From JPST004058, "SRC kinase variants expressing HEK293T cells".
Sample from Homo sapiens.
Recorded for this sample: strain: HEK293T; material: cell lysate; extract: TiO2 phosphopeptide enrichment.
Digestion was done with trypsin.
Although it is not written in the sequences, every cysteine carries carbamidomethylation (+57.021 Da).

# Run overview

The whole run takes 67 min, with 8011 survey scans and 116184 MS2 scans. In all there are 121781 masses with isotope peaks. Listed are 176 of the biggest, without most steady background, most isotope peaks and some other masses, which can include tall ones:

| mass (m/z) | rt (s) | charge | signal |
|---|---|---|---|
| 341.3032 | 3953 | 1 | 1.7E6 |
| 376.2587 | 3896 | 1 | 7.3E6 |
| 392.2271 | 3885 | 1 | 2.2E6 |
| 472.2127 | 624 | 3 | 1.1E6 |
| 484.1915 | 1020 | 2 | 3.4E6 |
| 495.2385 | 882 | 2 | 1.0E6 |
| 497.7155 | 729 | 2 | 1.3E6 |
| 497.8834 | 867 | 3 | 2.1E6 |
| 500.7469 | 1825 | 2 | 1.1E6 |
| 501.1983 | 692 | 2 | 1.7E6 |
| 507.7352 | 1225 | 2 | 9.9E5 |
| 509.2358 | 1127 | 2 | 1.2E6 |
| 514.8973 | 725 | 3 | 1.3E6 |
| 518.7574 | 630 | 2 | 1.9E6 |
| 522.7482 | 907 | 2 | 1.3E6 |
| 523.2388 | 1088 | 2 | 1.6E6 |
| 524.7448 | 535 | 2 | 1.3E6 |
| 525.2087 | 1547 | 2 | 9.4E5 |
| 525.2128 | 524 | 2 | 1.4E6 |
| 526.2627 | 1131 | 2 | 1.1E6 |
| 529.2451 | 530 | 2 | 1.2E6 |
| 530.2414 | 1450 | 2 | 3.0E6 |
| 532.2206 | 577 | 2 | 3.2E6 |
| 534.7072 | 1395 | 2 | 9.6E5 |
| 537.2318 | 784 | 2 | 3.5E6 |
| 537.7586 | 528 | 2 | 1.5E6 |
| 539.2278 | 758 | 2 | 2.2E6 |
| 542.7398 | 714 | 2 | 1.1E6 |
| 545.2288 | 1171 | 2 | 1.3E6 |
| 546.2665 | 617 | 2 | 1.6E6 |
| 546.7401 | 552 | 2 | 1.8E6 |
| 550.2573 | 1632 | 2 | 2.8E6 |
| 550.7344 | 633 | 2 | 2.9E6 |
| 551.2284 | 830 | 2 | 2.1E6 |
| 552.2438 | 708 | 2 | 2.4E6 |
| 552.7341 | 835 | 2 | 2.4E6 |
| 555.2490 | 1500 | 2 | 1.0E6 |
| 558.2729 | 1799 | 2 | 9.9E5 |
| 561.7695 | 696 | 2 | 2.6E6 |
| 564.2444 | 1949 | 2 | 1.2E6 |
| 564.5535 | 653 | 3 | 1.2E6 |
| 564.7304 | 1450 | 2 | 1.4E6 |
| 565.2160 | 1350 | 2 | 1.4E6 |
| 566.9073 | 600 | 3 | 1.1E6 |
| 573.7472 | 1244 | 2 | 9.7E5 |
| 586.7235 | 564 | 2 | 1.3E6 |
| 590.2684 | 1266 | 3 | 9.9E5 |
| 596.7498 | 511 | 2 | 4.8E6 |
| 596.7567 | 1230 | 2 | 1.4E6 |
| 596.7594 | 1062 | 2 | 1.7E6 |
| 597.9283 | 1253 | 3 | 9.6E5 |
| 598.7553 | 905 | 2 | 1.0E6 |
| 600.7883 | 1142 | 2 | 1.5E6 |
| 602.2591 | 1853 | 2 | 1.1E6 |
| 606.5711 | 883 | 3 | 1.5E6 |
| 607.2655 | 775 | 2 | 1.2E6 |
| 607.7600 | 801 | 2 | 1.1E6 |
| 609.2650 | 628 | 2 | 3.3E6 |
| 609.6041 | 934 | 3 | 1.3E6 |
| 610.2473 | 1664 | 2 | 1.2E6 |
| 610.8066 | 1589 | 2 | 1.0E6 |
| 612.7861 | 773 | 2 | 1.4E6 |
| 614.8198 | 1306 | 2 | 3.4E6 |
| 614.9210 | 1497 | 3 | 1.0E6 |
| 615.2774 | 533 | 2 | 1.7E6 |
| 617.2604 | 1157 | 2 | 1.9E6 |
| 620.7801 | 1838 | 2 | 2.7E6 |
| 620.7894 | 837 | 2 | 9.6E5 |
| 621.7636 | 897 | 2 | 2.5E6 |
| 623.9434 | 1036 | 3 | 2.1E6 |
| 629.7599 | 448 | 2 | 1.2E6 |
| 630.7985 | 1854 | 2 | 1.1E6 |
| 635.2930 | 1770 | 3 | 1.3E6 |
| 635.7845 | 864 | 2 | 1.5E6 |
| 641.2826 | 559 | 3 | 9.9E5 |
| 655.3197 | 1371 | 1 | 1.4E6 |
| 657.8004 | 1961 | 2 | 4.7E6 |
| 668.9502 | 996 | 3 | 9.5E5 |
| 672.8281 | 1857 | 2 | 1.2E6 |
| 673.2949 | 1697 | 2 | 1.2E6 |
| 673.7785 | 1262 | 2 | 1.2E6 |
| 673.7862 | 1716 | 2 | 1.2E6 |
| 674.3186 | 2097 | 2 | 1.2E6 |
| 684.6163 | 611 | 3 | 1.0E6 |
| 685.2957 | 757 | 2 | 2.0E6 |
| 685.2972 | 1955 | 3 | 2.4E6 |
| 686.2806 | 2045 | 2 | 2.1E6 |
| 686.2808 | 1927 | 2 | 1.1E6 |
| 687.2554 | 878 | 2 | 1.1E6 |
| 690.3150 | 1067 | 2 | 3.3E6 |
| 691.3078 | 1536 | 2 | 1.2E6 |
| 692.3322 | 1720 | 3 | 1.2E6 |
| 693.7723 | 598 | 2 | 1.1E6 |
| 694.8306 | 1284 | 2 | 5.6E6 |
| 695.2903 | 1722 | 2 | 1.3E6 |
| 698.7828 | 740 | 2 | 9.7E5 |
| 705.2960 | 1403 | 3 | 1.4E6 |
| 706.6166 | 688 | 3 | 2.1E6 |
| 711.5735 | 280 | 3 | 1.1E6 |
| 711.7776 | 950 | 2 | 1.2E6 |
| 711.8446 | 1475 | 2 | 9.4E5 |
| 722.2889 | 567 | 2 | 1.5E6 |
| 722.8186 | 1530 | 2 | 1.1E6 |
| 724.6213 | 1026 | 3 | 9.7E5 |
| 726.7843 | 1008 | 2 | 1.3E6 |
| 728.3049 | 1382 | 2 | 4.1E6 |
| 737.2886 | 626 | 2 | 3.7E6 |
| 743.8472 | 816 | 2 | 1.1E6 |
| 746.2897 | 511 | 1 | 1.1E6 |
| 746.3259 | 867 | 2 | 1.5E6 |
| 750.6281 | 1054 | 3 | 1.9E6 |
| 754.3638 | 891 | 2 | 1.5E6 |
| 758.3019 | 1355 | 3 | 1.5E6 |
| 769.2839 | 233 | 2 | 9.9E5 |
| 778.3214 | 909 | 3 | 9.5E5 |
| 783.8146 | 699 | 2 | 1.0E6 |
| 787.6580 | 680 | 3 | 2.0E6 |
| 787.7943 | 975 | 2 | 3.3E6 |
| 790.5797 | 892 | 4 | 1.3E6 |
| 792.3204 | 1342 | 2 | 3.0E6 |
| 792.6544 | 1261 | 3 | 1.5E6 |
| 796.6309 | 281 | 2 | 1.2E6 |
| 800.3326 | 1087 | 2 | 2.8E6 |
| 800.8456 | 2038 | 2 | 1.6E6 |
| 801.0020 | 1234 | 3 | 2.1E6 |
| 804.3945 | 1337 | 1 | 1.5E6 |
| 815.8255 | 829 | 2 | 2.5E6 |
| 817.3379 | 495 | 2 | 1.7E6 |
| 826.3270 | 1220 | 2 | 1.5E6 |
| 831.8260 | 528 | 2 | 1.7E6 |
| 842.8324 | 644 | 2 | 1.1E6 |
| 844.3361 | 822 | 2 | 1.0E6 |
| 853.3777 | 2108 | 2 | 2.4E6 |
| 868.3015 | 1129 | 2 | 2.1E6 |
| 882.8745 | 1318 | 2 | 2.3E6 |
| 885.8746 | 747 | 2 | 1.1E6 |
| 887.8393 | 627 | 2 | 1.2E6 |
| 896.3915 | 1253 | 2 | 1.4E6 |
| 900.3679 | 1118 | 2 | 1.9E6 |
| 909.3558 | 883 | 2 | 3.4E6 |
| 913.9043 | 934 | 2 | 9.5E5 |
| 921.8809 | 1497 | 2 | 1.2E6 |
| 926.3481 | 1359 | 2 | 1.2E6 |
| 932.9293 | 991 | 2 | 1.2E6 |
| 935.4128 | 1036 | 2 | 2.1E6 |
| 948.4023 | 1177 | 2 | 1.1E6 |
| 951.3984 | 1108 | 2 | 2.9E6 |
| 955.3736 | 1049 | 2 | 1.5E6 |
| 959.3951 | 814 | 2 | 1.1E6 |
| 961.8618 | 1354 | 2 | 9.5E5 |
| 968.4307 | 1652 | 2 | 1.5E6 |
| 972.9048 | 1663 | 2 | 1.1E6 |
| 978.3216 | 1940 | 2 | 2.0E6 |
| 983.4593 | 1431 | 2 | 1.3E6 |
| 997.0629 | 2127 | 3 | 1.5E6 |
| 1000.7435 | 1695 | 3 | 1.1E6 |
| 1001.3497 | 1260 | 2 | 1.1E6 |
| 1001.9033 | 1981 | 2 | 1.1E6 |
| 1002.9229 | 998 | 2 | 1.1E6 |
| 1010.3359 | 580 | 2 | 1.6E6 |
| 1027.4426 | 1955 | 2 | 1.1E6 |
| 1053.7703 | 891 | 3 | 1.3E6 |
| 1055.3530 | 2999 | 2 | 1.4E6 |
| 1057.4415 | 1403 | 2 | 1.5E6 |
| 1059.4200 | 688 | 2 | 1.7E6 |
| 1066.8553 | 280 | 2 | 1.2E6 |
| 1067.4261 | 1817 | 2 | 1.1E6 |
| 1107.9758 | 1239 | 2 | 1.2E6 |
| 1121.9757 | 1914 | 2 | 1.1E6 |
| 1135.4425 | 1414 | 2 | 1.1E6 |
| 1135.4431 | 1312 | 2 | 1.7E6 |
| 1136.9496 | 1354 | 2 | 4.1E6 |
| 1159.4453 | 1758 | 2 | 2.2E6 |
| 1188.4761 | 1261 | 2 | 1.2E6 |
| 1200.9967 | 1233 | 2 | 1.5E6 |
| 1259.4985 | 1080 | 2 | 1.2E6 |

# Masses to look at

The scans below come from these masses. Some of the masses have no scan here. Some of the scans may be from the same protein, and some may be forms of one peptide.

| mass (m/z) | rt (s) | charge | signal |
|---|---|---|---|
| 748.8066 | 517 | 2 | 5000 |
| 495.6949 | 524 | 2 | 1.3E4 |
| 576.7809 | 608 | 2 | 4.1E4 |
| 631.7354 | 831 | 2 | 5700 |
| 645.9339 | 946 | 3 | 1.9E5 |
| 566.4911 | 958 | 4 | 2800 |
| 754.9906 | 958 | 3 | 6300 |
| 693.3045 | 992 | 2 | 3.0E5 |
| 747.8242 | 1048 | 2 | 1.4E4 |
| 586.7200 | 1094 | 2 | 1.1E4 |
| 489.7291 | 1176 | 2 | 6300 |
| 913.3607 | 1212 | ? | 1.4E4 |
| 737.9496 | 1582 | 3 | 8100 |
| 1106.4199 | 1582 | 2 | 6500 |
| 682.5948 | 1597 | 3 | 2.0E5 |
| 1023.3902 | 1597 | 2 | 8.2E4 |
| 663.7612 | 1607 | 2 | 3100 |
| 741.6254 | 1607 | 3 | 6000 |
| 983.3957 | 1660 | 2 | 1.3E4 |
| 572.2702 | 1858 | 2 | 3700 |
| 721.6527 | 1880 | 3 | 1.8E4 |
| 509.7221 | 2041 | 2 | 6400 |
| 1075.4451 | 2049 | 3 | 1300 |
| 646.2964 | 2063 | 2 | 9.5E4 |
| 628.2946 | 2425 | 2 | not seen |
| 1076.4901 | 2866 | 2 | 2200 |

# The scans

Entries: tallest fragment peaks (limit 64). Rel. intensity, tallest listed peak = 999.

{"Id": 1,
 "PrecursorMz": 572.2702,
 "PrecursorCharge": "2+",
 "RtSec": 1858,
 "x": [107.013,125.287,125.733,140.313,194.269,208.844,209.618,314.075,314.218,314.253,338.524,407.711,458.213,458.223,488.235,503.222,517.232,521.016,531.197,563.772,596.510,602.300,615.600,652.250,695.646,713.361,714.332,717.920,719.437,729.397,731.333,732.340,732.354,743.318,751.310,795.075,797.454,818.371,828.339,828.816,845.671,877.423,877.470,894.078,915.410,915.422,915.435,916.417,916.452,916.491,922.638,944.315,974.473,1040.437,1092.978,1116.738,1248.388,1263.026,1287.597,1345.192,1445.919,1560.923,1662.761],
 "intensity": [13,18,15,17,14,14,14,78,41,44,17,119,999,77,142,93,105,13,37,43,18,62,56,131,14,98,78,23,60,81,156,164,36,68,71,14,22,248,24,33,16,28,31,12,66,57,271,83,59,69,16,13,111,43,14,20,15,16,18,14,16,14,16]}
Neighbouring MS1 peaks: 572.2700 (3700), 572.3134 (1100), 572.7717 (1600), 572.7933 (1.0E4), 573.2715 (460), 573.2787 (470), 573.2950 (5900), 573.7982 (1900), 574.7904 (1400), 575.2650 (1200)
Peaks accounted for:
mz,ion
503.22,y(3)
602.30,y(4)
731.33,y(5)
818.37,y(6)
915.42,y(7)
458.21,y(7)^2+
Sequence: LDPSEVY[Phospho]LK
ID confidence: near certain, 99%
Source protein: Membrane-associated guanylate kinase, WW and PDZ domain-containing protein 3 (MAGI3, Q5TCQ9)

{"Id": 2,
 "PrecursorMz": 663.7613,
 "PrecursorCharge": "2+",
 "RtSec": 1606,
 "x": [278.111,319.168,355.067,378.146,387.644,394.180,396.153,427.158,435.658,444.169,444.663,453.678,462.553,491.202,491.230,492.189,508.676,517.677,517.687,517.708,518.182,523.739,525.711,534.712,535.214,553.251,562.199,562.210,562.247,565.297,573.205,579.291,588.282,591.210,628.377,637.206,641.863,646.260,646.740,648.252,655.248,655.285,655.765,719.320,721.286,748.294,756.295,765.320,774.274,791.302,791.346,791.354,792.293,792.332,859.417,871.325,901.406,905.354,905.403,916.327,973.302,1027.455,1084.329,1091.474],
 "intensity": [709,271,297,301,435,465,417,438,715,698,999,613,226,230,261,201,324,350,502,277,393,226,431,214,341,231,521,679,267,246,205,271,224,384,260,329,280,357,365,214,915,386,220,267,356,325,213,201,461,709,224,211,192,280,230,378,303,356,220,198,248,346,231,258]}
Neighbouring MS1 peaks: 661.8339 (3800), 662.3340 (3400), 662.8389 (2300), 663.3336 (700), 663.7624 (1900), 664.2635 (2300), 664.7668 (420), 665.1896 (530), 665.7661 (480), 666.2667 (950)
Peaks accounted for:
mz,ion
319.17,y(3)
562.20,y(4)
791.30,y(6)
396.15,y(6)^2+
905.35,y(7)
534.71,y(8)^2+
765.32,b(6)
774.27,y(6)-NH3
387.64,y(6)-NH3^2+
444.17,y(7)-H2O^2+
444.66,y(7)-NH3^2+
525.71,y(8)-H2O^2+
646.26,b(5)-H2O
748.29,b(6)-NH3
394.18,a(3)
655.25,precursor-NH3^2+
Sequence: [Gln->pyro-Glu]-QFYNQTY[Phospho]GSR
ID confidence: near certain, 98%
Source protein: OTU domain-containing protein 4 (OTUD4, Q01804)

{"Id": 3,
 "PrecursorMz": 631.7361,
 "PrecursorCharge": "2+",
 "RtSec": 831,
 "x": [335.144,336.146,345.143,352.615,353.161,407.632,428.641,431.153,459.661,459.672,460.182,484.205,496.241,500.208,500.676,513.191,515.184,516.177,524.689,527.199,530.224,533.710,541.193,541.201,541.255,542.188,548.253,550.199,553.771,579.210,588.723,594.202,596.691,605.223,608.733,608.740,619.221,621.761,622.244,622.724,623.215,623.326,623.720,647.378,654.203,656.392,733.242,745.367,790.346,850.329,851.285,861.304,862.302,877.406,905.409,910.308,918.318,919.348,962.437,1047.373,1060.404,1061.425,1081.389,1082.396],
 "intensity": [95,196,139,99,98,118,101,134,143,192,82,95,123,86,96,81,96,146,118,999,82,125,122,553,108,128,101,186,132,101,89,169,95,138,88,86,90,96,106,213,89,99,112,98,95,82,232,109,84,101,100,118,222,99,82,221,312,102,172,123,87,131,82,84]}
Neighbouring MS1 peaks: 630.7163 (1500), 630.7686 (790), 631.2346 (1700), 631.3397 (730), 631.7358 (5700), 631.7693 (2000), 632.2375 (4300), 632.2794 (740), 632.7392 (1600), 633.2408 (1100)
Peaks accounted for:
mz,ion
345.14,y(2)
530.22,y(4)
910.31,y(6)
1047.37,y(7)
353.16,b(3)
733.24,b(5)
861.30,b(6)
431.15,b(6)^2+
918.32,b(7)
459.66,b(7)^2+
1081.39,b(8)
541.20,b(8)^2+
513.19,y(4)-NH3
335.14,b(3)-H2O
622.72,precursor-H2O^2+
623.22,precursor-NH3^2+
623.72,precursor-NH3^2+ iso1
1082.40,b(8) iso1
Sequence: SQHY[Phospho]HQGYY
ID confidence: near certain, 99%
Source protein: Heterogeneous nuclear ribonucleoprotein U (HNRNPU, Q00839)

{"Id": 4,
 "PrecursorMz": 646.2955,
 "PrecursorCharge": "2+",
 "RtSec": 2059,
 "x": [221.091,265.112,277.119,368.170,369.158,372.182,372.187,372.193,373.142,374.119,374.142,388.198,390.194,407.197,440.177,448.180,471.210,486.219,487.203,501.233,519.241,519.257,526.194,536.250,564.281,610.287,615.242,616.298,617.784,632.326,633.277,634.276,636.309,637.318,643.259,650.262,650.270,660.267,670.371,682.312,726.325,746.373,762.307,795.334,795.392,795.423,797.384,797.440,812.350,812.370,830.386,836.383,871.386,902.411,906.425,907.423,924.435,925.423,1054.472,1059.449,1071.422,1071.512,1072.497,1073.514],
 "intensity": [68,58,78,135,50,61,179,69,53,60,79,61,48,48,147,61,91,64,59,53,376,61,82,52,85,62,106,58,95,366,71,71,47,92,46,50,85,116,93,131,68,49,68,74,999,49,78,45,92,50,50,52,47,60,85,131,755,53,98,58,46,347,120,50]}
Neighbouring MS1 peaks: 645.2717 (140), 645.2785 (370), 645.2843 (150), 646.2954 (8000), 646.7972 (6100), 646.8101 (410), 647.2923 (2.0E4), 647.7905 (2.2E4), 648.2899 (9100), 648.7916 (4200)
Peaks accounted for:
mz,ion
390.19,y(3)
519.24,y(4)
632.33,y(5)
795.39,y(6)
924.44,y(7)
1071.51,y(8)
536.25,y(8)^2+
617.78,y(9)^2+
221.09,b(2)
660.27,b(5)
902.41,b(7)
372.19,y(3)-H2O
501.23,y(4)-H2O
906.43,y(7)-H2O
1054.47,y(8)-NH3
277.12,int FE
486.22,int IEEN
Sequence: GYFEYIEENK
ID confidence: near certain, 99%
Source protein: Heterogeneous nuclear ribonucleoprotein U (HNRNPU, Q00839)

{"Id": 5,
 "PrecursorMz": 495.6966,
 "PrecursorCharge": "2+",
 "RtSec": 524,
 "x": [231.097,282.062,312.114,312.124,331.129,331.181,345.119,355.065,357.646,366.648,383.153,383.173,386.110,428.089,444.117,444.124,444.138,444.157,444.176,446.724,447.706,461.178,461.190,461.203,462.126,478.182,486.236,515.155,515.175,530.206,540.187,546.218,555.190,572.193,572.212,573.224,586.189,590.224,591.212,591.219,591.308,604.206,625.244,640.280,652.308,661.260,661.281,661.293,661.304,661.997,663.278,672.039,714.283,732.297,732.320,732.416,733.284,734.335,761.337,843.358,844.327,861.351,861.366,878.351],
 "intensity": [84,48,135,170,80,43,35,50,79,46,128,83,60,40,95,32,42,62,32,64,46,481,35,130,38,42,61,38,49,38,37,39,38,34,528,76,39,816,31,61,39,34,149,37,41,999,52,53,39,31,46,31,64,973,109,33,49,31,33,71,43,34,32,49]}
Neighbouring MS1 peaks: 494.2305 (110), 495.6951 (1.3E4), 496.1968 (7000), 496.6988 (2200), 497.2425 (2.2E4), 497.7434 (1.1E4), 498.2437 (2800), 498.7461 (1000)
Peaks accounted for:
mz,ion
461.18,y(3)
590.22,y(4)
661.26,y(5)
331.13,y(5)^2+
732.30,y(6)
366.65,y(6)^2+
861.35,y(7)
530.21,b(5)
444.16,y(3)-NH3
572.21,y(4)-H2O
714.28,y(6)-H2O
357.65,y(6)-H2O^2+
844.33,y(7)-NH3
312.12,b(3)-H2O
383.15,b(4)-H2O
231.10,a(2)
444.12,int AEY[Phospho]
515.16,int AAEY[Phospho]
Sequence: EEAAEY[Phospho]AK
ID confidence: near certain, 99%
Source protein: Small ribosomal subunit protein eS6 (RPS6, P62753)

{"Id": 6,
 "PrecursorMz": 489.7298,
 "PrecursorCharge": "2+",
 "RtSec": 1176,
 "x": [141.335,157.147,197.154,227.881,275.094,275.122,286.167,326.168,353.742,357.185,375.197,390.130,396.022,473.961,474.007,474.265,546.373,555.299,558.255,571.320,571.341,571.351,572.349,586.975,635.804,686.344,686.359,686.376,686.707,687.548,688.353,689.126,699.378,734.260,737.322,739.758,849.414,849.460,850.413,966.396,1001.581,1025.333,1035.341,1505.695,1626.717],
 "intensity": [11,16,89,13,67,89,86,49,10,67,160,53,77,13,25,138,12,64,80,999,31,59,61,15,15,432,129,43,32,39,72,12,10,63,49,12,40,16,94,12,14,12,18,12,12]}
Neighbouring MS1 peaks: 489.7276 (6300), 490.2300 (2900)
Peaks accounted for:
mz,ion
375.20,y(3)
474.27,y(4)
571.32,y(5)
286.17,y(5)^2+
686.34,y(6)
849.41,y(7)
357.19,y(3)-H2O
390.13,b(3)-H2O
326.17,int PVE
Sequence: EYDPVEAR
ID confidence: near certain, 99%
Source protein: Microtubule-associated protein RP/EB family member 2 (MAPRE2, Q15555)

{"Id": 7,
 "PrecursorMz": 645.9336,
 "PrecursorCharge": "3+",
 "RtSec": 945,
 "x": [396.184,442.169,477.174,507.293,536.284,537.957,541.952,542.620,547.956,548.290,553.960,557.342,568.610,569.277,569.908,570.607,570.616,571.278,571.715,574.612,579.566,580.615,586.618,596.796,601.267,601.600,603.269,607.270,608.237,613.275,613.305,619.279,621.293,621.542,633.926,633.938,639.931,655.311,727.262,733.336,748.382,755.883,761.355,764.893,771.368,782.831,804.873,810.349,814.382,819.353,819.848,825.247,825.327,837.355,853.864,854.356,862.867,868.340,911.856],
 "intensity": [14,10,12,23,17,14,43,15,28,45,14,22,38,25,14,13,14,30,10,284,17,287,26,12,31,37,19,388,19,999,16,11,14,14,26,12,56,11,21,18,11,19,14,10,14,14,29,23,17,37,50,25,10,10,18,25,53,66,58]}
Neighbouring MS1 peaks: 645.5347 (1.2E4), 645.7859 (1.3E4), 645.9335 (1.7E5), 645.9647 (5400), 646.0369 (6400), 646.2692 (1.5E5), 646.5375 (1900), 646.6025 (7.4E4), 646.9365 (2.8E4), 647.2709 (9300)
Peaks accounted for:
mz,ion
442.17,y(3)
825.25,y(6)
477.17,y(7)^2+
868.34,y(14)^2+
911.86,y(15)^2+
608.24,y(15)^3+
557.34,b(5)
727.26,y(6)-H3PO4
819.35,y(14)-H3PO4^2+
862.87,y(15)-H3PO4^2+
507.29,b(10)-H3PO4^2+
655.31,b(12)-H3PO4^2+
613.28,precursor-H3PO4^3+
639.93,precursor-H2O^3+
819.85,y(14)-H3PO4^2+ iso1
Sequence: LSSLRAS[Phospho]TSKS[Phospho]ESS[Phospho]QK
ID confidence: long shot, 25%
Other candidates: LSSLRASTS[Phospho]KS[Phospho]ESS[Phospho]QK (long shot, 10%); LSSLRAS[Phospho]TSKSES[Phospho]S[Phospho]QK (long shot, 10%); LSSLRAS[Phospho]TSKS[Phospho]ES[Phospho]SQK (long shot, 10%)
Localization is not certain.
Source protein: Small ribosomal subunit protein eS6 (RPS6, P62753), if the peptide is right

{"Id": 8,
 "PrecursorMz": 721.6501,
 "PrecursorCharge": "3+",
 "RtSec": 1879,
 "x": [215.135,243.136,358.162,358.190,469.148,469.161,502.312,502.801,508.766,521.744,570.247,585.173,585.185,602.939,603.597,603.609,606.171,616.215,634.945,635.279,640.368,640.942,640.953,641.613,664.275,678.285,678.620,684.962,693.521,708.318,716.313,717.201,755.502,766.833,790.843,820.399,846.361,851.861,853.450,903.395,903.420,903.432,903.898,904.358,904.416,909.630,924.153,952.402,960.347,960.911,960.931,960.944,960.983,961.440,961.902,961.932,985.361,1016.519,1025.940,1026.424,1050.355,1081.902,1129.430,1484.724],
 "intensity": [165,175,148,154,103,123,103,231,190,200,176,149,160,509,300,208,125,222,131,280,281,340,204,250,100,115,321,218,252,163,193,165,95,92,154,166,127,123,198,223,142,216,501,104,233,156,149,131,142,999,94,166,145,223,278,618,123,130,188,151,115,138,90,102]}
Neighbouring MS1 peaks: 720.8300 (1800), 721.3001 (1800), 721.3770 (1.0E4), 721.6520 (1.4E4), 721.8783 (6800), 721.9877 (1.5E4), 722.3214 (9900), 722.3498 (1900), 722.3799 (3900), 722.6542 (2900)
Peaks accounted for:
mz,ion
853.45,y(7)
1016.52,y(8)
508.77,y(8)^2+
790.84,y(12)^2+
903.40,y(14)^2+
960.91,y(15)^2+
640.94,y(15)^3+
243.14,b(2)
358.16,b(3)
846.36,y(13)-NH3^2+
952.40,y(15)-NH3^2+
1129.43,b(9)-H2O
215.14,a(2)
469.15,int PQY[Phospho]
Sequence: IEDPQY[Phospho]GTYYVDHLNQK
ID confidence: likely, 65%
Other candidates: IEDPQYGTY[Phospho]YVDHLNQK (long shot, 20%)
Localization is not certain.
Source protein: Membrane-associated guanylate kinase, WW and PDZ domain-containing protein 3 (MAGI3, Q5TCQ9)

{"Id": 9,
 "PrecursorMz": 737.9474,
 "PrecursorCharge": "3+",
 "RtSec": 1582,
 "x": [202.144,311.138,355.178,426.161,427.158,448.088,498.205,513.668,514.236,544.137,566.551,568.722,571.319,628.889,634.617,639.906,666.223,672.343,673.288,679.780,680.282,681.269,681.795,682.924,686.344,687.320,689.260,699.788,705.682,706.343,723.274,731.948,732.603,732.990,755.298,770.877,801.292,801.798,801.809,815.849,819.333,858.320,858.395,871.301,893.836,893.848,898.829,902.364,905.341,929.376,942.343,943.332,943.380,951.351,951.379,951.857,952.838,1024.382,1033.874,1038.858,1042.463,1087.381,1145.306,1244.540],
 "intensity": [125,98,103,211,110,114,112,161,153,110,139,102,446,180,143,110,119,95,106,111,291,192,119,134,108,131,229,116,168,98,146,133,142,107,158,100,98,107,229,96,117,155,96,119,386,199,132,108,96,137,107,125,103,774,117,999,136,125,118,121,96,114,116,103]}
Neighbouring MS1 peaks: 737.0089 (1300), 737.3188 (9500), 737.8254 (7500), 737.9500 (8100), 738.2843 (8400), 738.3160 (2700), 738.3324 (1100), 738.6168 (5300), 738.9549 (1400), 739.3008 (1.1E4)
Peaks accounted for:
mz,ion
571.32,y(5)
686.34,y(6)
929.38,y(7)
679.78,y(11)^2+
801.29,y(12)^2+
858.32,y(13)^2+
893.84,y(14)^2+
951.35,y(15)^2+
311.14,b(2)
426.16,b(3)
942.34,y(15)-H2O^2+
1024.38,y(16)-NH3^2+
731.95,precursor-H2O^3+
801.80,y(12)^2+ iso1
951.86,y(15)^2+ iso1
Sequence: FYDANY[Phospho]DGKEY[Phospho]DPVEAR
ID confidence: near certain, 99%
Source protein: Microtubule-associated protein RP/EB family member 2 (MAPRE2, Q15555)

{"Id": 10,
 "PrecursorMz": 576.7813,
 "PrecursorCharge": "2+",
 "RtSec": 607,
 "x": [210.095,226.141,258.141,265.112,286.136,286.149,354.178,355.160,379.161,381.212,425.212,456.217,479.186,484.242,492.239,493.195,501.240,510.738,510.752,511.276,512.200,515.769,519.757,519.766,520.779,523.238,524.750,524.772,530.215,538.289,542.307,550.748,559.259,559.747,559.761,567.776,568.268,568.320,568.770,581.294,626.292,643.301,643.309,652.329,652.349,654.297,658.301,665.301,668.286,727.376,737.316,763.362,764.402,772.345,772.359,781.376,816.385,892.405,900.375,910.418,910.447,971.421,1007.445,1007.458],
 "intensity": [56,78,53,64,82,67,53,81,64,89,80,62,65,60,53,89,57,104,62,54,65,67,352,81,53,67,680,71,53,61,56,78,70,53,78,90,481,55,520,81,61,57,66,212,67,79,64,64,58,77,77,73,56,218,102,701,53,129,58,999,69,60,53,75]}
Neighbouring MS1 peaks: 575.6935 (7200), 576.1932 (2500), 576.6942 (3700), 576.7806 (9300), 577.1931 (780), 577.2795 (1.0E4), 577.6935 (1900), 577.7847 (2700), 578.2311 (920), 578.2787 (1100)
Peaks accounted for:
mz,ion
381.21,y(3)
581.29,y(5)
652.33,y(6)
781.38,y(7)
910.42,y(8)
519.76,y(9)^2+
643.30,b(6)
772.35,b(7)
492.24,y(4)-H2O
763.36,y(7)-H2O
892.41,y(8)-H2O
510.75,y(9)-H2O^2+
354.18,b(3)-H2O
355.16,b(3)-NH3
567.78,precursor-H2O^2+
568.27,precursor-NH3^2+
568.77,precursor-NH3^2+ iso1
Sequence: NKEEAAEYAK
ID confidence: near certain, 99%
Source protein: Small ribosomal subunit protein eS6 (RPS6, P62753)

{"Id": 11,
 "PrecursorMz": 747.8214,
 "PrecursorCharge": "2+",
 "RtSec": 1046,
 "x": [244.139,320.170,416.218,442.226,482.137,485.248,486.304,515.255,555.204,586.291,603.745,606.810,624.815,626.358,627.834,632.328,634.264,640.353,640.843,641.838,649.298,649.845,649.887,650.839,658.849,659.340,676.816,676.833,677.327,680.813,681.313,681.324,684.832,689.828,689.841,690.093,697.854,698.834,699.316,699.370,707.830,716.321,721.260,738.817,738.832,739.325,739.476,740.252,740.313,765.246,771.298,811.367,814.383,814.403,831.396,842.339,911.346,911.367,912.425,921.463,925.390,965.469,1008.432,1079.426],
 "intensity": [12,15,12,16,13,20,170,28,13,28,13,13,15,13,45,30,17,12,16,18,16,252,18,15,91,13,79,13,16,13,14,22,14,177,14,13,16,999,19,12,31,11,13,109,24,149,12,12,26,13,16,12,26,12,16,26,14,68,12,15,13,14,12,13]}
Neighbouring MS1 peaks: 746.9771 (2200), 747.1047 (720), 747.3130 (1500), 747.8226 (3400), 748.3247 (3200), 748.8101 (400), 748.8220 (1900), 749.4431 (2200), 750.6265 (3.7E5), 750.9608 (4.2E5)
Peaks accounted for:
mz,ion
486.30,y(4)
811.37,y(7)
912.43,y(8)
1079.43,y(9)
244.14,b(2)
416.22,b(4)
771.30,b(7)
842.34,b(8)
626.36,y(6)-H3PO4
485.25,b(5)-H3PO4
586.29,b(6)-H3PO4
911.37,b(9)-H3PO4
1008.43,b(10)-H3PO4
698.83,precursor-H3PO4^2+
738.82,precursor-H2O^2+
739.33,precursor-H2O^2+ iso1
Sequence: RSATS[Phospho]TSAS[Phospho]PTLR
ID confidence: likely, 80%
Other candidates: RSATST[Phospho]SAS[Phospho]PTLR (long shot, 5%)
Localization is not certain.
Source protein: Auxilin (DNAJC6, O75061)

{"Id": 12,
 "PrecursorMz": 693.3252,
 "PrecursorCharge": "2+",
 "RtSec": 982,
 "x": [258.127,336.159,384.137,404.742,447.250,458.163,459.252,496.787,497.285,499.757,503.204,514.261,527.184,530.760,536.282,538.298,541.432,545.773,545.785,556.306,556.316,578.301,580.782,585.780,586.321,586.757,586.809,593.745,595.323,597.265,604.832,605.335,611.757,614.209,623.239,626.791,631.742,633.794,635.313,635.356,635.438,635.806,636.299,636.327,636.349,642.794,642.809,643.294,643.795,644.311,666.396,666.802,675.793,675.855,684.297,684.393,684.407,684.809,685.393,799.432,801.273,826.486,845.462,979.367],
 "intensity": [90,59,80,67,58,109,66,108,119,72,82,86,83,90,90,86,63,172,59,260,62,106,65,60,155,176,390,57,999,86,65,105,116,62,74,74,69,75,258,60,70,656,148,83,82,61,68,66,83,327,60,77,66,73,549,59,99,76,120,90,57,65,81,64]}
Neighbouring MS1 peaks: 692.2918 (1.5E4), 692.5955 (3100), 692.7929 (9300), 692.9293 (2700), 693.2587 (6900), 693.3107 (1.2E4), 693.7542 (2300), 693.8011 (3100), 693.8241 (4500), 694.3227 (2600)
Peaks accounted for:
mz,ion
459.25,y(4)
556.31,y(5)
684.41,y(6)
799.43,y(7)
642.79,y(10)^2+
458.16,b(3)
538.30,y(5)-H2O
666.40,y(6)-H2O
633.79,y(10)-H2O^2+
611.76,b(10)-NH3^2+
684.81,precursor-NH3^2+
643.29,y(10)^2+ iso1
643.80,y(10)^2+ iso2
Sequence: TLY[Phospho]EDKPPNTK
ID confidence: very likely, 85%
Other candidates: T[Phospho]LYEDKPPNTK (long shot, 5%)
Localization is not certain.
Source protein: Membrane-associated guanylate kinase, WW and PDZ domain-containing protein 3 (MAGI3, Q5TCQ9)

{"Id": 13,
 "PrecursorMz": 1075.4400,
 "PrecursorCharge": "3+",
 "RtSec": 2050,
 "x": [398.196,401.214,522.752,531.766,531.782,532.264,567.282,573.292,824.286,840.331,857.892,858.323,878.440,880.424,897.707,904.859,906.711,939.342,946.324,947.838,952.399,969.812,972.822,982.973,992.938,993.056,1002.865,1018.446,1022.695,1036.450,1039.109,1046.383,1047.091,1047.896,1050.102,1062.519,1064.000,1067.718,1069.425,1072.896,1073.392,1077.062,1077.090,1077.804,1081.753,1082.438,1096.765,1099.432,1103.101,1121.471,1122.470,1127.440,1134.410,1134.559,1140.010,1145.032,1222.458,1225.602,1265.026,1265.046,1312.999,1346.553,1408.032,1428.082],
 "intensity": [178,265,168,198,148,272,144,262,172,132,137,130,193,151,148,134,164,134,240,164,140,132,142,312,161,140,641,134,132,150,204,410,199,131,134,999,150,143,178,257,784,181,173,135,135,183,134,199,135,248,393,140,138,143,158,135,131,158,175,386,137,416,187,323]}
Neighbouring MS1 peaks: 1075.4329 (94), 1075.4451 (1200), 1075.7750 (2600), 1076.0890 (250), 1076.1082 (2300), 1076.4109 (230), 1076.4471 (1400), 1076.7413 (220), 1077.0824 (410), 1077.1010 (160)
Peaks accounted for:
mz,ion
401.21,y(3)
573.29,y(5)
878.44,y(8)
1062.52,y(10)
531.77,y(10)^2+
567.28,y(11)^2+
1018.45,y(19)^2+
522.75,y(10)-H2O^2+
880.42,y(17)-H2O^2+
1069.43,precursor-H2O^3+
Sequence: EEGAY[Phospho]ETGSGGAEEEAEDLSAPSAAYTAEPR
ID confidence: toss-up, 55%
Source protein: Hypermethylated in cancer 2 protein (HIC2, Q96JB3), if the peptide is right

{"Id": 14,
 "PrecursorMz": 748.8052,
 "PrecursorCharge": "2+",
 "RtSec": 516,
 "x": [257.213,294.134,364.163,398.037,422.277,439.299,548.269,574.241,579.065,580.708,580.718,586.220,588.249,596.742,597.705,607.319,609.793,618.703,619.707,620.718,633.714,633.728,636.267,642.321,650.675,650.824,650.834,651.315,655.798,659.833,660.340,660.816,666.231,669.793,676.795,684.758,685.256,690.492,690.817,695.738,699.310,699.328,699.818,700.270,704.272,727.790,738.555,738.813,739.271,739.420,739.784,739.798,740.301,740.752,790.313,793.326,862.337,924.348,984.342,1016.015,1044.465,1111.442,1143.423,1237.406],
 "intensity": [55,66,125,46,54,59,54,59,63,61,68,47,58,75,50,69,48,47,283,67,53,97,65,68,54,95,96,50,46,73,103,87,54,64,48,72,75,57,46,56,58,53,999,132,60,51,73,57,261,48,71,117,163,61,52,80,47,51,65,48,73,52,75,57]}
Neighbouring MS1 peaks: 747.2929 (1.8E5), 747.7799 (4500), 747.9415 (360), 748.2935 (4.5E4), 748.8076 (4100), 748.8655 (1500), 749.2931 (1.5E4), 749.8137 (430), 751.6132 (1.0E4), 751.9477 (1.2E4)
Peaks accounted for:
mz,ion
793.33,y(7)
620.72,y(10)^2+
684.76,y(11)^2+
704.27,b(5)
862.34,b(7)
439.30,b(4)-H3PO4
699.82,precursor-H3PO4^2+
739.80,precursor-H2O^2+
740.30,precursor-NH3^2+
685.26,y(11)^2+ iso1
Sequence: KKT[Phospho]VS[Phospho]ASESEDR
ID confidence: toss-up, 60%
Other candidates: KKT[Phospho]VSASES[Phospho]EDR (long shot, 10%); KKTVS[Phospho]AS[Phospho]ESEDR (long shot, 5%)
Localization is not certain.
Source protein: Cell cycle progression protein 1 (CCPG1, Q9ULG6), if the peptide is right

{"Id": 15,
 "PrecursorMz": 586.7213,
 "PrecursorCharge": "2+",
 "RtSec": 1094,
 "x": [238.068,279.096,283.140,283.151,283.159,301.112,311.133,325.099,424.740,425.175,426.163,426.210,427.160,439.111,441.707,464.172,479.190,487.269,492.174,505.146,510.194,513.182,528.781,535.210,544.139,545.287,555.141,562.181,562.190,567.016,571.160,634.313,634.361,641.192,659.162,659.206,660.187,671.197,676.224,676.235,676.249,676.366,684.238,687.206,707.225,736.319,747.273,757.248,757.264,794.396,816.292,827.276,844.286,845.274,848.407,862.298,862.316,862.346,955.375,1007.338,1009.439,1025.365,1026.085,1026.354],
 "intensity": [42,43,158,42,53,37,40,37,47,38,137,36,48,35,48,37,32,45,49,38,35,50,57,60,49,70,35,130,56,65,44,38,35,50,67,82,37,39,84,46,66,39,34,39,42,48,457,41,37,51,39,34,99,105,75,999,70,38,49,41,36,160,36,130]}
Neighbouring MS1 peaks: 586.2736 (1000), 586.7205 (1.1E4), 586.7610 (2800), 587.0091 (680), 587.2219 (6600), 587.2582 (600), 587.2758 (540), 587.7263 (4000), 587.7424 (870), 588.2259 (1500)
Peaks accounted for:
mz,ion
562.19,y(4)
676.24,y(5)
747.27,y(6)
862.30,y(7)
1025.37,y(8)
513.18,y(8)^2+
311.13,b(2)
426.16,b(3)
659.21,y(5)-NH3
844.29,y(7)-H2O
845.27,y(7)-NH3
1007.34,y(8)-H2O
479.19,b(4)-H2O
283.14,a(2)
279.10,int YD
301.11,int DAN
544.14,int DANY[Phospho]
Sequence: FYDANY[Phospho]DGK
ID confidence: near certain, 99%
Source protein: Microtubule-associated protein RP/EB family member 2 (MAPRE2, Q15555)

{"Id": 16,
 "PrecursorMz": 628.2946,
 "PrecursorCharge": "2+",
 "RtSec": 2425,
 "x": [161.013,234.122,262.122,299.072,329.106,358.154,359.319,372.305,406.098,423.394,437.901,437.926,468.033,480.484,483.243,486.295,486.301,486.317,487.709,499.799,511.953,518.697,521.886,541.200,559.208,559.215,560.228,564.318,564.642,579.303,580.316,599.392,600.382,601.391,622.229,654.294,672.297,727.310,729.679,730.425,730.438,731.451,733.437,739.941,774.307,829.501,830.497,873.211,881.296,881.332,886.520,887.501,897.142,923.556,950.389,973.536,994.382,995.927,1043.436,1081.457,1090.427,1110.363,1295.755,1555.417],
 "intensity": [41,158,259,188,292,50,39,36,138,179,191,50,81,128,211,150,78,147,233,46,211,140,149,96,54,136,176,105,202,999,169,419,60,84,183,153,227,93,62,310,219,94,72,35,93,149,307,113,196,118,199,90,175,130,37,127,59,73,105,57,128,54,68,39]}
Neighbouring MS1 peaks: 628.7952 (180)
Peaks accounted for:
mz,ion
486.30,y(4)
599.39,y(5)
730.43,y(6)
829.50,y(7)
886.52,y(8)
973.54,y(9)
1081.46,b(10)
329.11,b(4)-H3PO4
559.22,b(6)-H3PO4
672.30,b(7)-H3PO4
579.30,precursor-H3PO4^2+
Sequence: S[Phospho]DSGVMLPTLR
ID confidence: near certain, 98%
Source protein: DENN domain-containing protein 5B (DENND5B, Q6ZUT9)

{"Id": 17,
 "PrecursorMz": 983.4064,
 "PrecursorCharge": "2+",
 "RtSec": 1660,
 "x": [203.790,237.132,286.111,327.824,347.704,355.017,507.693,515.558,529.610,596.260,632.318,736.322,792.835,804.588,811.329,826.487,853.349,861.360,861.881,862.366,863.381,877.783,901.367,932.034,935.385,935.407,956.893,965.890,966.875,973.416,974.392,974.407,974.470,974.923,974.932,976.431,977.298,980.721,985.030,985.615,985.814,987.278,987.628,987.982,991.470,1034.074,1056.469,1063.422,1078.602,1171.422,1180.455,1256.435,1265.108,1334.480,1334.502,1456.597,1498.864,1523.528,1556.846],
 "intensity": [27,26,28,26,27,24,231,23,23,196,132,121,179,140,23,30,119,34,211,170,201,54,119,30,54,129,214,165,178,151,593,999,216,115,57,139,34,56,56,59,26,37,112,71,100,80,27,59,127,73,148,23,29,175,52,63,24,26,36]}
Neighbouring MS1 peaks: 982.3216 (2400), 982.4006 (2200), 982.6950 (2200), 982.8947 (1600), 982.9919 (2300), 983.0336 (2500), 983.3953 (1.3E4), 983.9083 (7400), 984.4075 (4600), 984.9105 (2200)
Peaks accounted for:
mz,ion
632.32,y(5)
792.84,y(12)^2+
861.36,y(13)^2+
1171.42,b(9)
1334.48,b(10)
974.39,precursor-H2O^2+
Sequence: EDHGRGY[Phospho]FEYIEENK
ID confidence: very likely, 90%
Source protein: Heterogeneous nuclear ribonucleoprotein U (HNRNPU, Q00839)

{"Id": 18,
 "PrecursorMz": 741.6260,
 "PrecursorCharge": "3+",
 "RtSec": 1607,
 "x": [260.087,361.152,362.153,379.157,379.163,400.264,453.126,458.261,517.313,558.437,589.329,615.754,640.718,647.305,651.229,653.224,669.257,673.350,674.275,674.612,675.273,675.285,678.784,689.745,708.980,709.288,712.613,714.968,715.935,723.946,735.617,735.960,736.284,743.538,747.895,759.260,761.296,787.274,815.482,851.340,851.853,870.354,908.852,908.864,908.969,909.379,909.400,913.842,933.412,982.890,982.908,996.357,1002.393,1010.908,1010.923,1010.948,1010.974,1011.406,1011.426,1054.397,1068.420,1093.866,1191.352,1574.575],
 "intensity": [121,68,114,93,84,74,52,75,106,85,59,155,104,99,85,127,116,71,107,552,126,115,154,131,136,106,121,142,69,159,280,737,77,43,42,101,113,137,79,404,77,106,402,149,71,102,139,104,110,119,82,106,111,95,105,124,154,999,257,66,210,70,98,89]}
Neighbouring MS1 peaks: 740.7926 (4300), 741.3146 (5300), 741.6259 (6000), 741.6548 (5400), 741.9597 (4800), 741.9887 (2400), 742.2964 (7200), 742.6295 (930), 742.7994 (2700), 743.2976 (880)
Peaks accounted for:
mz,ion
400.26,y(3)
678.78,y(8)^2+
851.34,y(11)^2+
908.86,y(12)^2+
1010.91,y(14)^2+
674.28,y(14)^3+
1068.42,y(15)^2+
712.61,y(15)^3+
260.09,b(3)
651.23,b(6)
1002.39,y(14)-NH3^2+
735.62,precursor-H2O^3+
735.96,precursor-NH3^3+
Sequence: SDGFDEESQRY[Phospho]Y[Phospho]WRPK
ID confidence: near certain, 99%
Source protein: Uncharacterized protein NKAPD1 (NKAPD1, Q6ZUT1)

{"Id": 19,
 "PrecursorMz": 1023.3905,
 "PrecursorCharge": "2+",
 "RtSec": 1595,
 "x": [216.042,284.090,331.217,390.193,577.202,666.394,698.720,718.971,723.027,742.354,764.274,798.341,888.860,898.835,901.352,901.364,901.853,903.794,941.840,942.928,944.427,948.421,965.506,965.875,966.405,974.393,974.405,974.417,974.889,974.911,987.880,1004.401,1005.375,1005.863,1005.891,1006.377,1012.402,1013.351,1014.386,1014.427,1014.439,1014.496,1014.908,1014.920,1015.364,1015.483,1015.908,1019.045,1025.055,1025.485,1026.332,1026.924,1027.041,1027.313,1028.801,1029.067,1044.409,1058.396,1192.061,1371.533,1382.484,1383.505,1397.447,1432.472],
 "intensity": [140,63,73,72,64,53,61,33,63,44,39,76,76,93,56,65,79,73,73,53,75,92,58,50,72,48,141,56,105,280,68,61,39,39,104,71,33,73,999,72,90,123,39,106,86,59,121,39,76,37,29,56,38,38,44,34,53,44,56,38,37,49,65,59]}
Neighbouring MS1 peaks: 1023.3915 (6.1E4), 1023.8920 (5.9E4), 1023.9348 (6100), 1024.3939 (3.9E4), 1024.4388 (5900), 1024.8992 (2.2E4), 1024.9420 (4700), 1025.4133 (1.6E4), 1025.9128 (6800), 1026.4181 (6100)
Peaks accounted for:
mz,ion
390.19,y(3)
1004.40,y(7)
901.35,y(13)^2+
764.27,b(11)^2+
577.20,b(9)-H2O^2+
1397.45,b(10)-NH3
698.72,b(10)-H2O^2+
974.41,precursor-H3PO4^2+
1014.39,precursor-H2O^2+
216.04,immonium Y(ph)
901.85,y(13)^2+ iso1
974.91,precursor-H3PO4^2+ iso1
Sequence: EDHGRGY[Phospho]FEY[Phospho]IEENK
ID confidence: very likely, 90%
Source protein: Heterogeneous nuclear ribonucleoprotein U (HNRNPU, Q00839)

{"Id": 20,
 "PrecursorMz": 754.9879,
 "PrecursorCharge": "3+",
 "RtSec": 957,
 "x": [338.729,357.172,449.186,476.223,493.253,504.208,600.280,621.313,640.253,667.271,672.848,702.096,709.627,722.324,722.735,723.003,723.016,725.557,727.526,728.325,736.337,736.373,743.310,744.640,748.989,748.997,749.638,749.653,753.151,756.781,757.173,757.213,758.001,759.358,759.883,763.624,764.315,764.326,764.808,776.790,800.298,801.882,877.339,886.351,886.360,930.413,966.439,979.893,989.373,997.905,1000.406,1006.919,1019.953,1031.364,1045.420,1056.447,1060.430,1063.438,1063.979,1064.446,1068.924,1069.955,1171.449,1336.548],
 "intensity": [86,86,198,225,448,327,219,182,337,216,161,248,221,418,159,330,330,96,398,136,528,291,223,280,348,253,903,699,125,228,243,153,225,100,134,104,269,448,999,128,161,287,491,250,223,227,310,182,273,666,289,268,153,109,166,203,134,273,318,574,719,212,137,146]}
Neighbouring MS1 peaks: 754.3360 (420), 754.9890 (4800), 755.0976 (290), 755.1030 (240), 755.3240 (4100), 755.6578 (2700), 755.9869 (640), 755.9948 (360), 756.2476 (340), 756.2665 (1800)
Peaks accounted for:
mz,ion
449.19,y(3)
667.27,y(9)^2+
764.32,y(11)^2+
1063.44,y(16)^2+
493.25,b(4)
621.31,b(5)
736.34,b(6)
930.41,b(8)
1031.36,y(7)-NH3
877.34,y(13)-NH3^2+
997.91,y(15)-NH3^2+
476.22,b(4)-NH3
722.32,precursor-H3PO4^3+
748.99,precursor-H2O^3+
Sequence: HNQLQDGHEREY[Phospho]INCNR
ID confidence: very likely, 90%
Source protein: SWI/SNF-related matrix-associated actin-dependent regulator of chromatin subfamily D member 2 (SMARCD2, Q92925)

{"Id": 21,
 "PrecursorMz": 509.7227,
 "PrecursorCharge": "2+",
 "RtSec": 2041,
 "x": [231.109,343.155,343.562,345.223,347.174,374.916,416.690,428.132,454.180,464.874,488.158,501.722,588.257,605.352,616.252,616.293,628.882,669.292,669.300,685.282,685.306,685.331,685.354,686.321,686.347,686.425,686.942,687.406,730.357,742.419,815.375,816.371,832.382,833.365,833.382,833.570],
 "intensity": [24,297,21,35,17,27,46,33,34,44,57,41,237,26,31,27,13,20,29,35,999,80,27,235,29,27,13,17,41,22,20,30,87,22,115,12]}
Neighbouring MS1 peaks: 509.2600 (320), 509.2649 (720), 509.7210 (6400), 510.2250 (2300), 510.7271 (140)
Peaks accounted for:
mz,ion
345.22,y(3)
588.26,y(4)
685.31,y(5)
343.16,y(5)^2+
832.38,y(6)
416.69,y(6)^2+
488.16,int FPY[Phospho]
Sequence: GEFPY[Phospho]LGR
ID confidence: near certain, 98%
Source protein: Membrane-associated guanylate kinase, WW and PDZ domain-containing protein 3 (MAGI3, Q5TCQ9)

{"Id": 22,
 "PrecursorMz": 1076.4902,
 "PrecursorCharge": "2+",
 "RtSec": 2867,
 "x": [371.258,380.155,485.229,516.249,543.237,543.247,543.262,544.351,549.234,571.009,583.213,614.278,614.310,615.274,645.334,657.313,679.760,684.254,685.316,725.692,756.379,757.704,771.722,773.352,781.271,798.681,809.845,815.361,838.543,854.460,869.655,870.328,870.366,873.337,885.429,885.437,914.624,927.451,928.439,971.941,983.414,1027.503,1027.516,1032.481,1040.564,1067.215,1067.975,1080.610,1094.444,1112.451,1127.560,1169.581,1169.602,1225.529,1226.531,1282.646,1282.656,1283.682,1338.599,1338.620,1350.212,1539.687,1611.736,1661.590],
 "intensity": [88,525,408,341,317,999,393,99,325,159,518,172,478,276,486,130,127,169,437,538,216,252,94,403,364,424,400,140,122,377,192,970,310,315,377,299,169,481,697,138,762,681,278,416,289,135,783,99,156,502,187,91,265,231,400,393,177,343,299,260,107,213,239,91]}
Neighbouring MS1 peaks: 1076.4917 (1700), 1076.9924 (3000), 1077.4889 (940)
Peaks accounted for:
mz,ion
583.21,y(5)
684.25,y(6)
870.33,y(8)
983.41,y(9)
1112.45,y(10)
1225.53,y(11)
1338.62,y(12)
543.24,b(5)
614.28,b(6)
685.32,b(7)
927.45,b(9)
1169.58,b(11)
1282.66,b(12)
485.23,y(5)-H3PO4
781.27,y(7)-H2O
885.43,y(9)-H3PO4
1094.44,y(10)-H2O
1127.56,y(11)-H3PO4
756.38,y(15)-H3PO4^2+
1027.50,precursor-H3PO4^2+
1067.98,precursor-NH3^2+
Sequence: EDAQVAAEILEIADTPS[Phospho]GDK
ID confidence: very likely, 95%
Source protein: Annexin A6 (ANXA6, P08133)

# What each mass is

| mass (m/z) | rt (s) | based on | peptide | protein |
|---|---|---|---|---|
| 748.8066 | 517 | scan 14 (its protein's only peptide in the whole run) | KKT[Phospho]VS[Phospho]ASESEDR (uncertain) | CCPG1, if the peptide is right (rests on one peptide) |
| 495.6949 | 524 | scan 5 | EEAAEY[Phospho]AK | RPS6 |
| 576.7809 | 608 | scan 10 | NKEEAAEYAK | RPS6 |
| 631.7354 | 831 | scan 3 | SQHY[Phospho]HQGYY | HNRNPU |
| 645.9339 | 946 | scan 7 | LSSLRAS[Phospho]TSKS[Phospho]ESS[Phospho]QK (only a guess) | RPS6, if the peptide is right |
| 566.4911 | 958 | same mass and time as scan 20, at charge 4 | HNQLQDGHEREY[Phospho]INCNR | SMARCD2 |
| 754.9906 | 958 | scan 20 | HNQLQDGHEREY[Phospho]INCNR | SMARCD2 |
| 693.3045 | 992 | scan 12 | TLY[Phospho]EDKPPNTK (site uncertain) | MAGI3 |
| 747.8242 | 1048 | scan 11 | RSATS[Phospho]TSAS[Phospho]PTLR (site uncertain) | DNAJC6 |
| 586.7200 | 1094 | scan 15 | FYDANY[Phospho]DGK | MAPRE2 |
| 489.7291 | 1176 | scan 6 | EYDPVEAR | MAPRE2 |
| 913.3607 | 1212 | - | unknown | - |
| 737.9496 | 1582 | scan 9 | FYDANY[Phospho]DGKEY[Phospho]DPVEAR | MAPRE2 |
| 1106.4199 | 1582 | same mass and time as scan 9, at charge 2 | FYDANY[Phospho]DGKEY[Phospho]DPVEAR | MAPRE2 |
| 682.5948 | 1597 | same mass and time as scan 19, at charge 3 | EDHGRGY[Phospho]FEY[Phospho]IEENK | HNRNPU |
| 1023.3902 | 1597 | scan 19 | EDHGRGY[Phospho]FEY[Phospho]IEENK | HNRNPU |
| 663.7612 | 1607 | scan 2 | [Gln->pyro-Glu]-QFYNQTY[Phospho]GSR | OTUD4 |
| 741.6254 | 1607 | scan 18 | SDGFDEESQRY[Phospho]Y[Phospho]WRPK | NKAPD1 |
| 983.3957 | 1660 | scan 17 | EDHGRGY[Phospho]FEYIEENK | HNRNPU |
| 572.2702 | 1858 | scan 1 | LDPSEVY[Phospho]LK | MAGI3 |
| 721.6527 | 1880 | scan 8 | IEDPQY[Phospho]GTYYVDHLNQK (site uncertain) | MAGI3 |
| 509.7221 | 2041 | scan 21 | GEFPY[Phospho]LGR | MAGI3 |
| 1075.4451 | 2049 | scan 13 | EEGAY[Phospho]ETGSGGAEEEAEDLSAPSAAYTAEPR (uncertain) | HIC2, if the peptide is right |
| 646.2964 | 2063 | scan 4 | GYFEYIEENK | HNRNPU |
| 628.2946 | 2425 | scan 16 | S[Phospho]DSGVMLPTLR | DENND5B |
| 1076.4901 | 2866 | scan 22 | EDAQVAAEILEIADTPS[Phospho]GDK | ANXA6 |

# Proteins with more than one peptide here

- Scans 1, 8, 12 and 21: 4 peptides of Membrane-associated guanylate kinase, WW and PDZ domain-containing protein 3 (MAGI3, Q5TCQ9). These scans cover residues 40-47, 348-364, 702-710 and 713-723 of its 1481 residues.
- Scans 3, 4, 17 and 19: 3 peptides of Heterogeneous nuclear ribonucleoprotein U (HNRNPU, Q00839). These scans cover residues 251-265 and 817-825 of its 825 residues.
- Scans 5 and 10: 2 peptides of Small ribosomal subunit protein eS6 (RPS6, P62753). These scans cover residues 202-211 of its 249 residues. Scan 7 may belong here too.
- Scans 6, 9 and 15: 3 peptides of Microtubule-associated protein RP/EB family member 2 (MAPRE2, Q15555). These scans cover residues 157-173 of its 327 residues.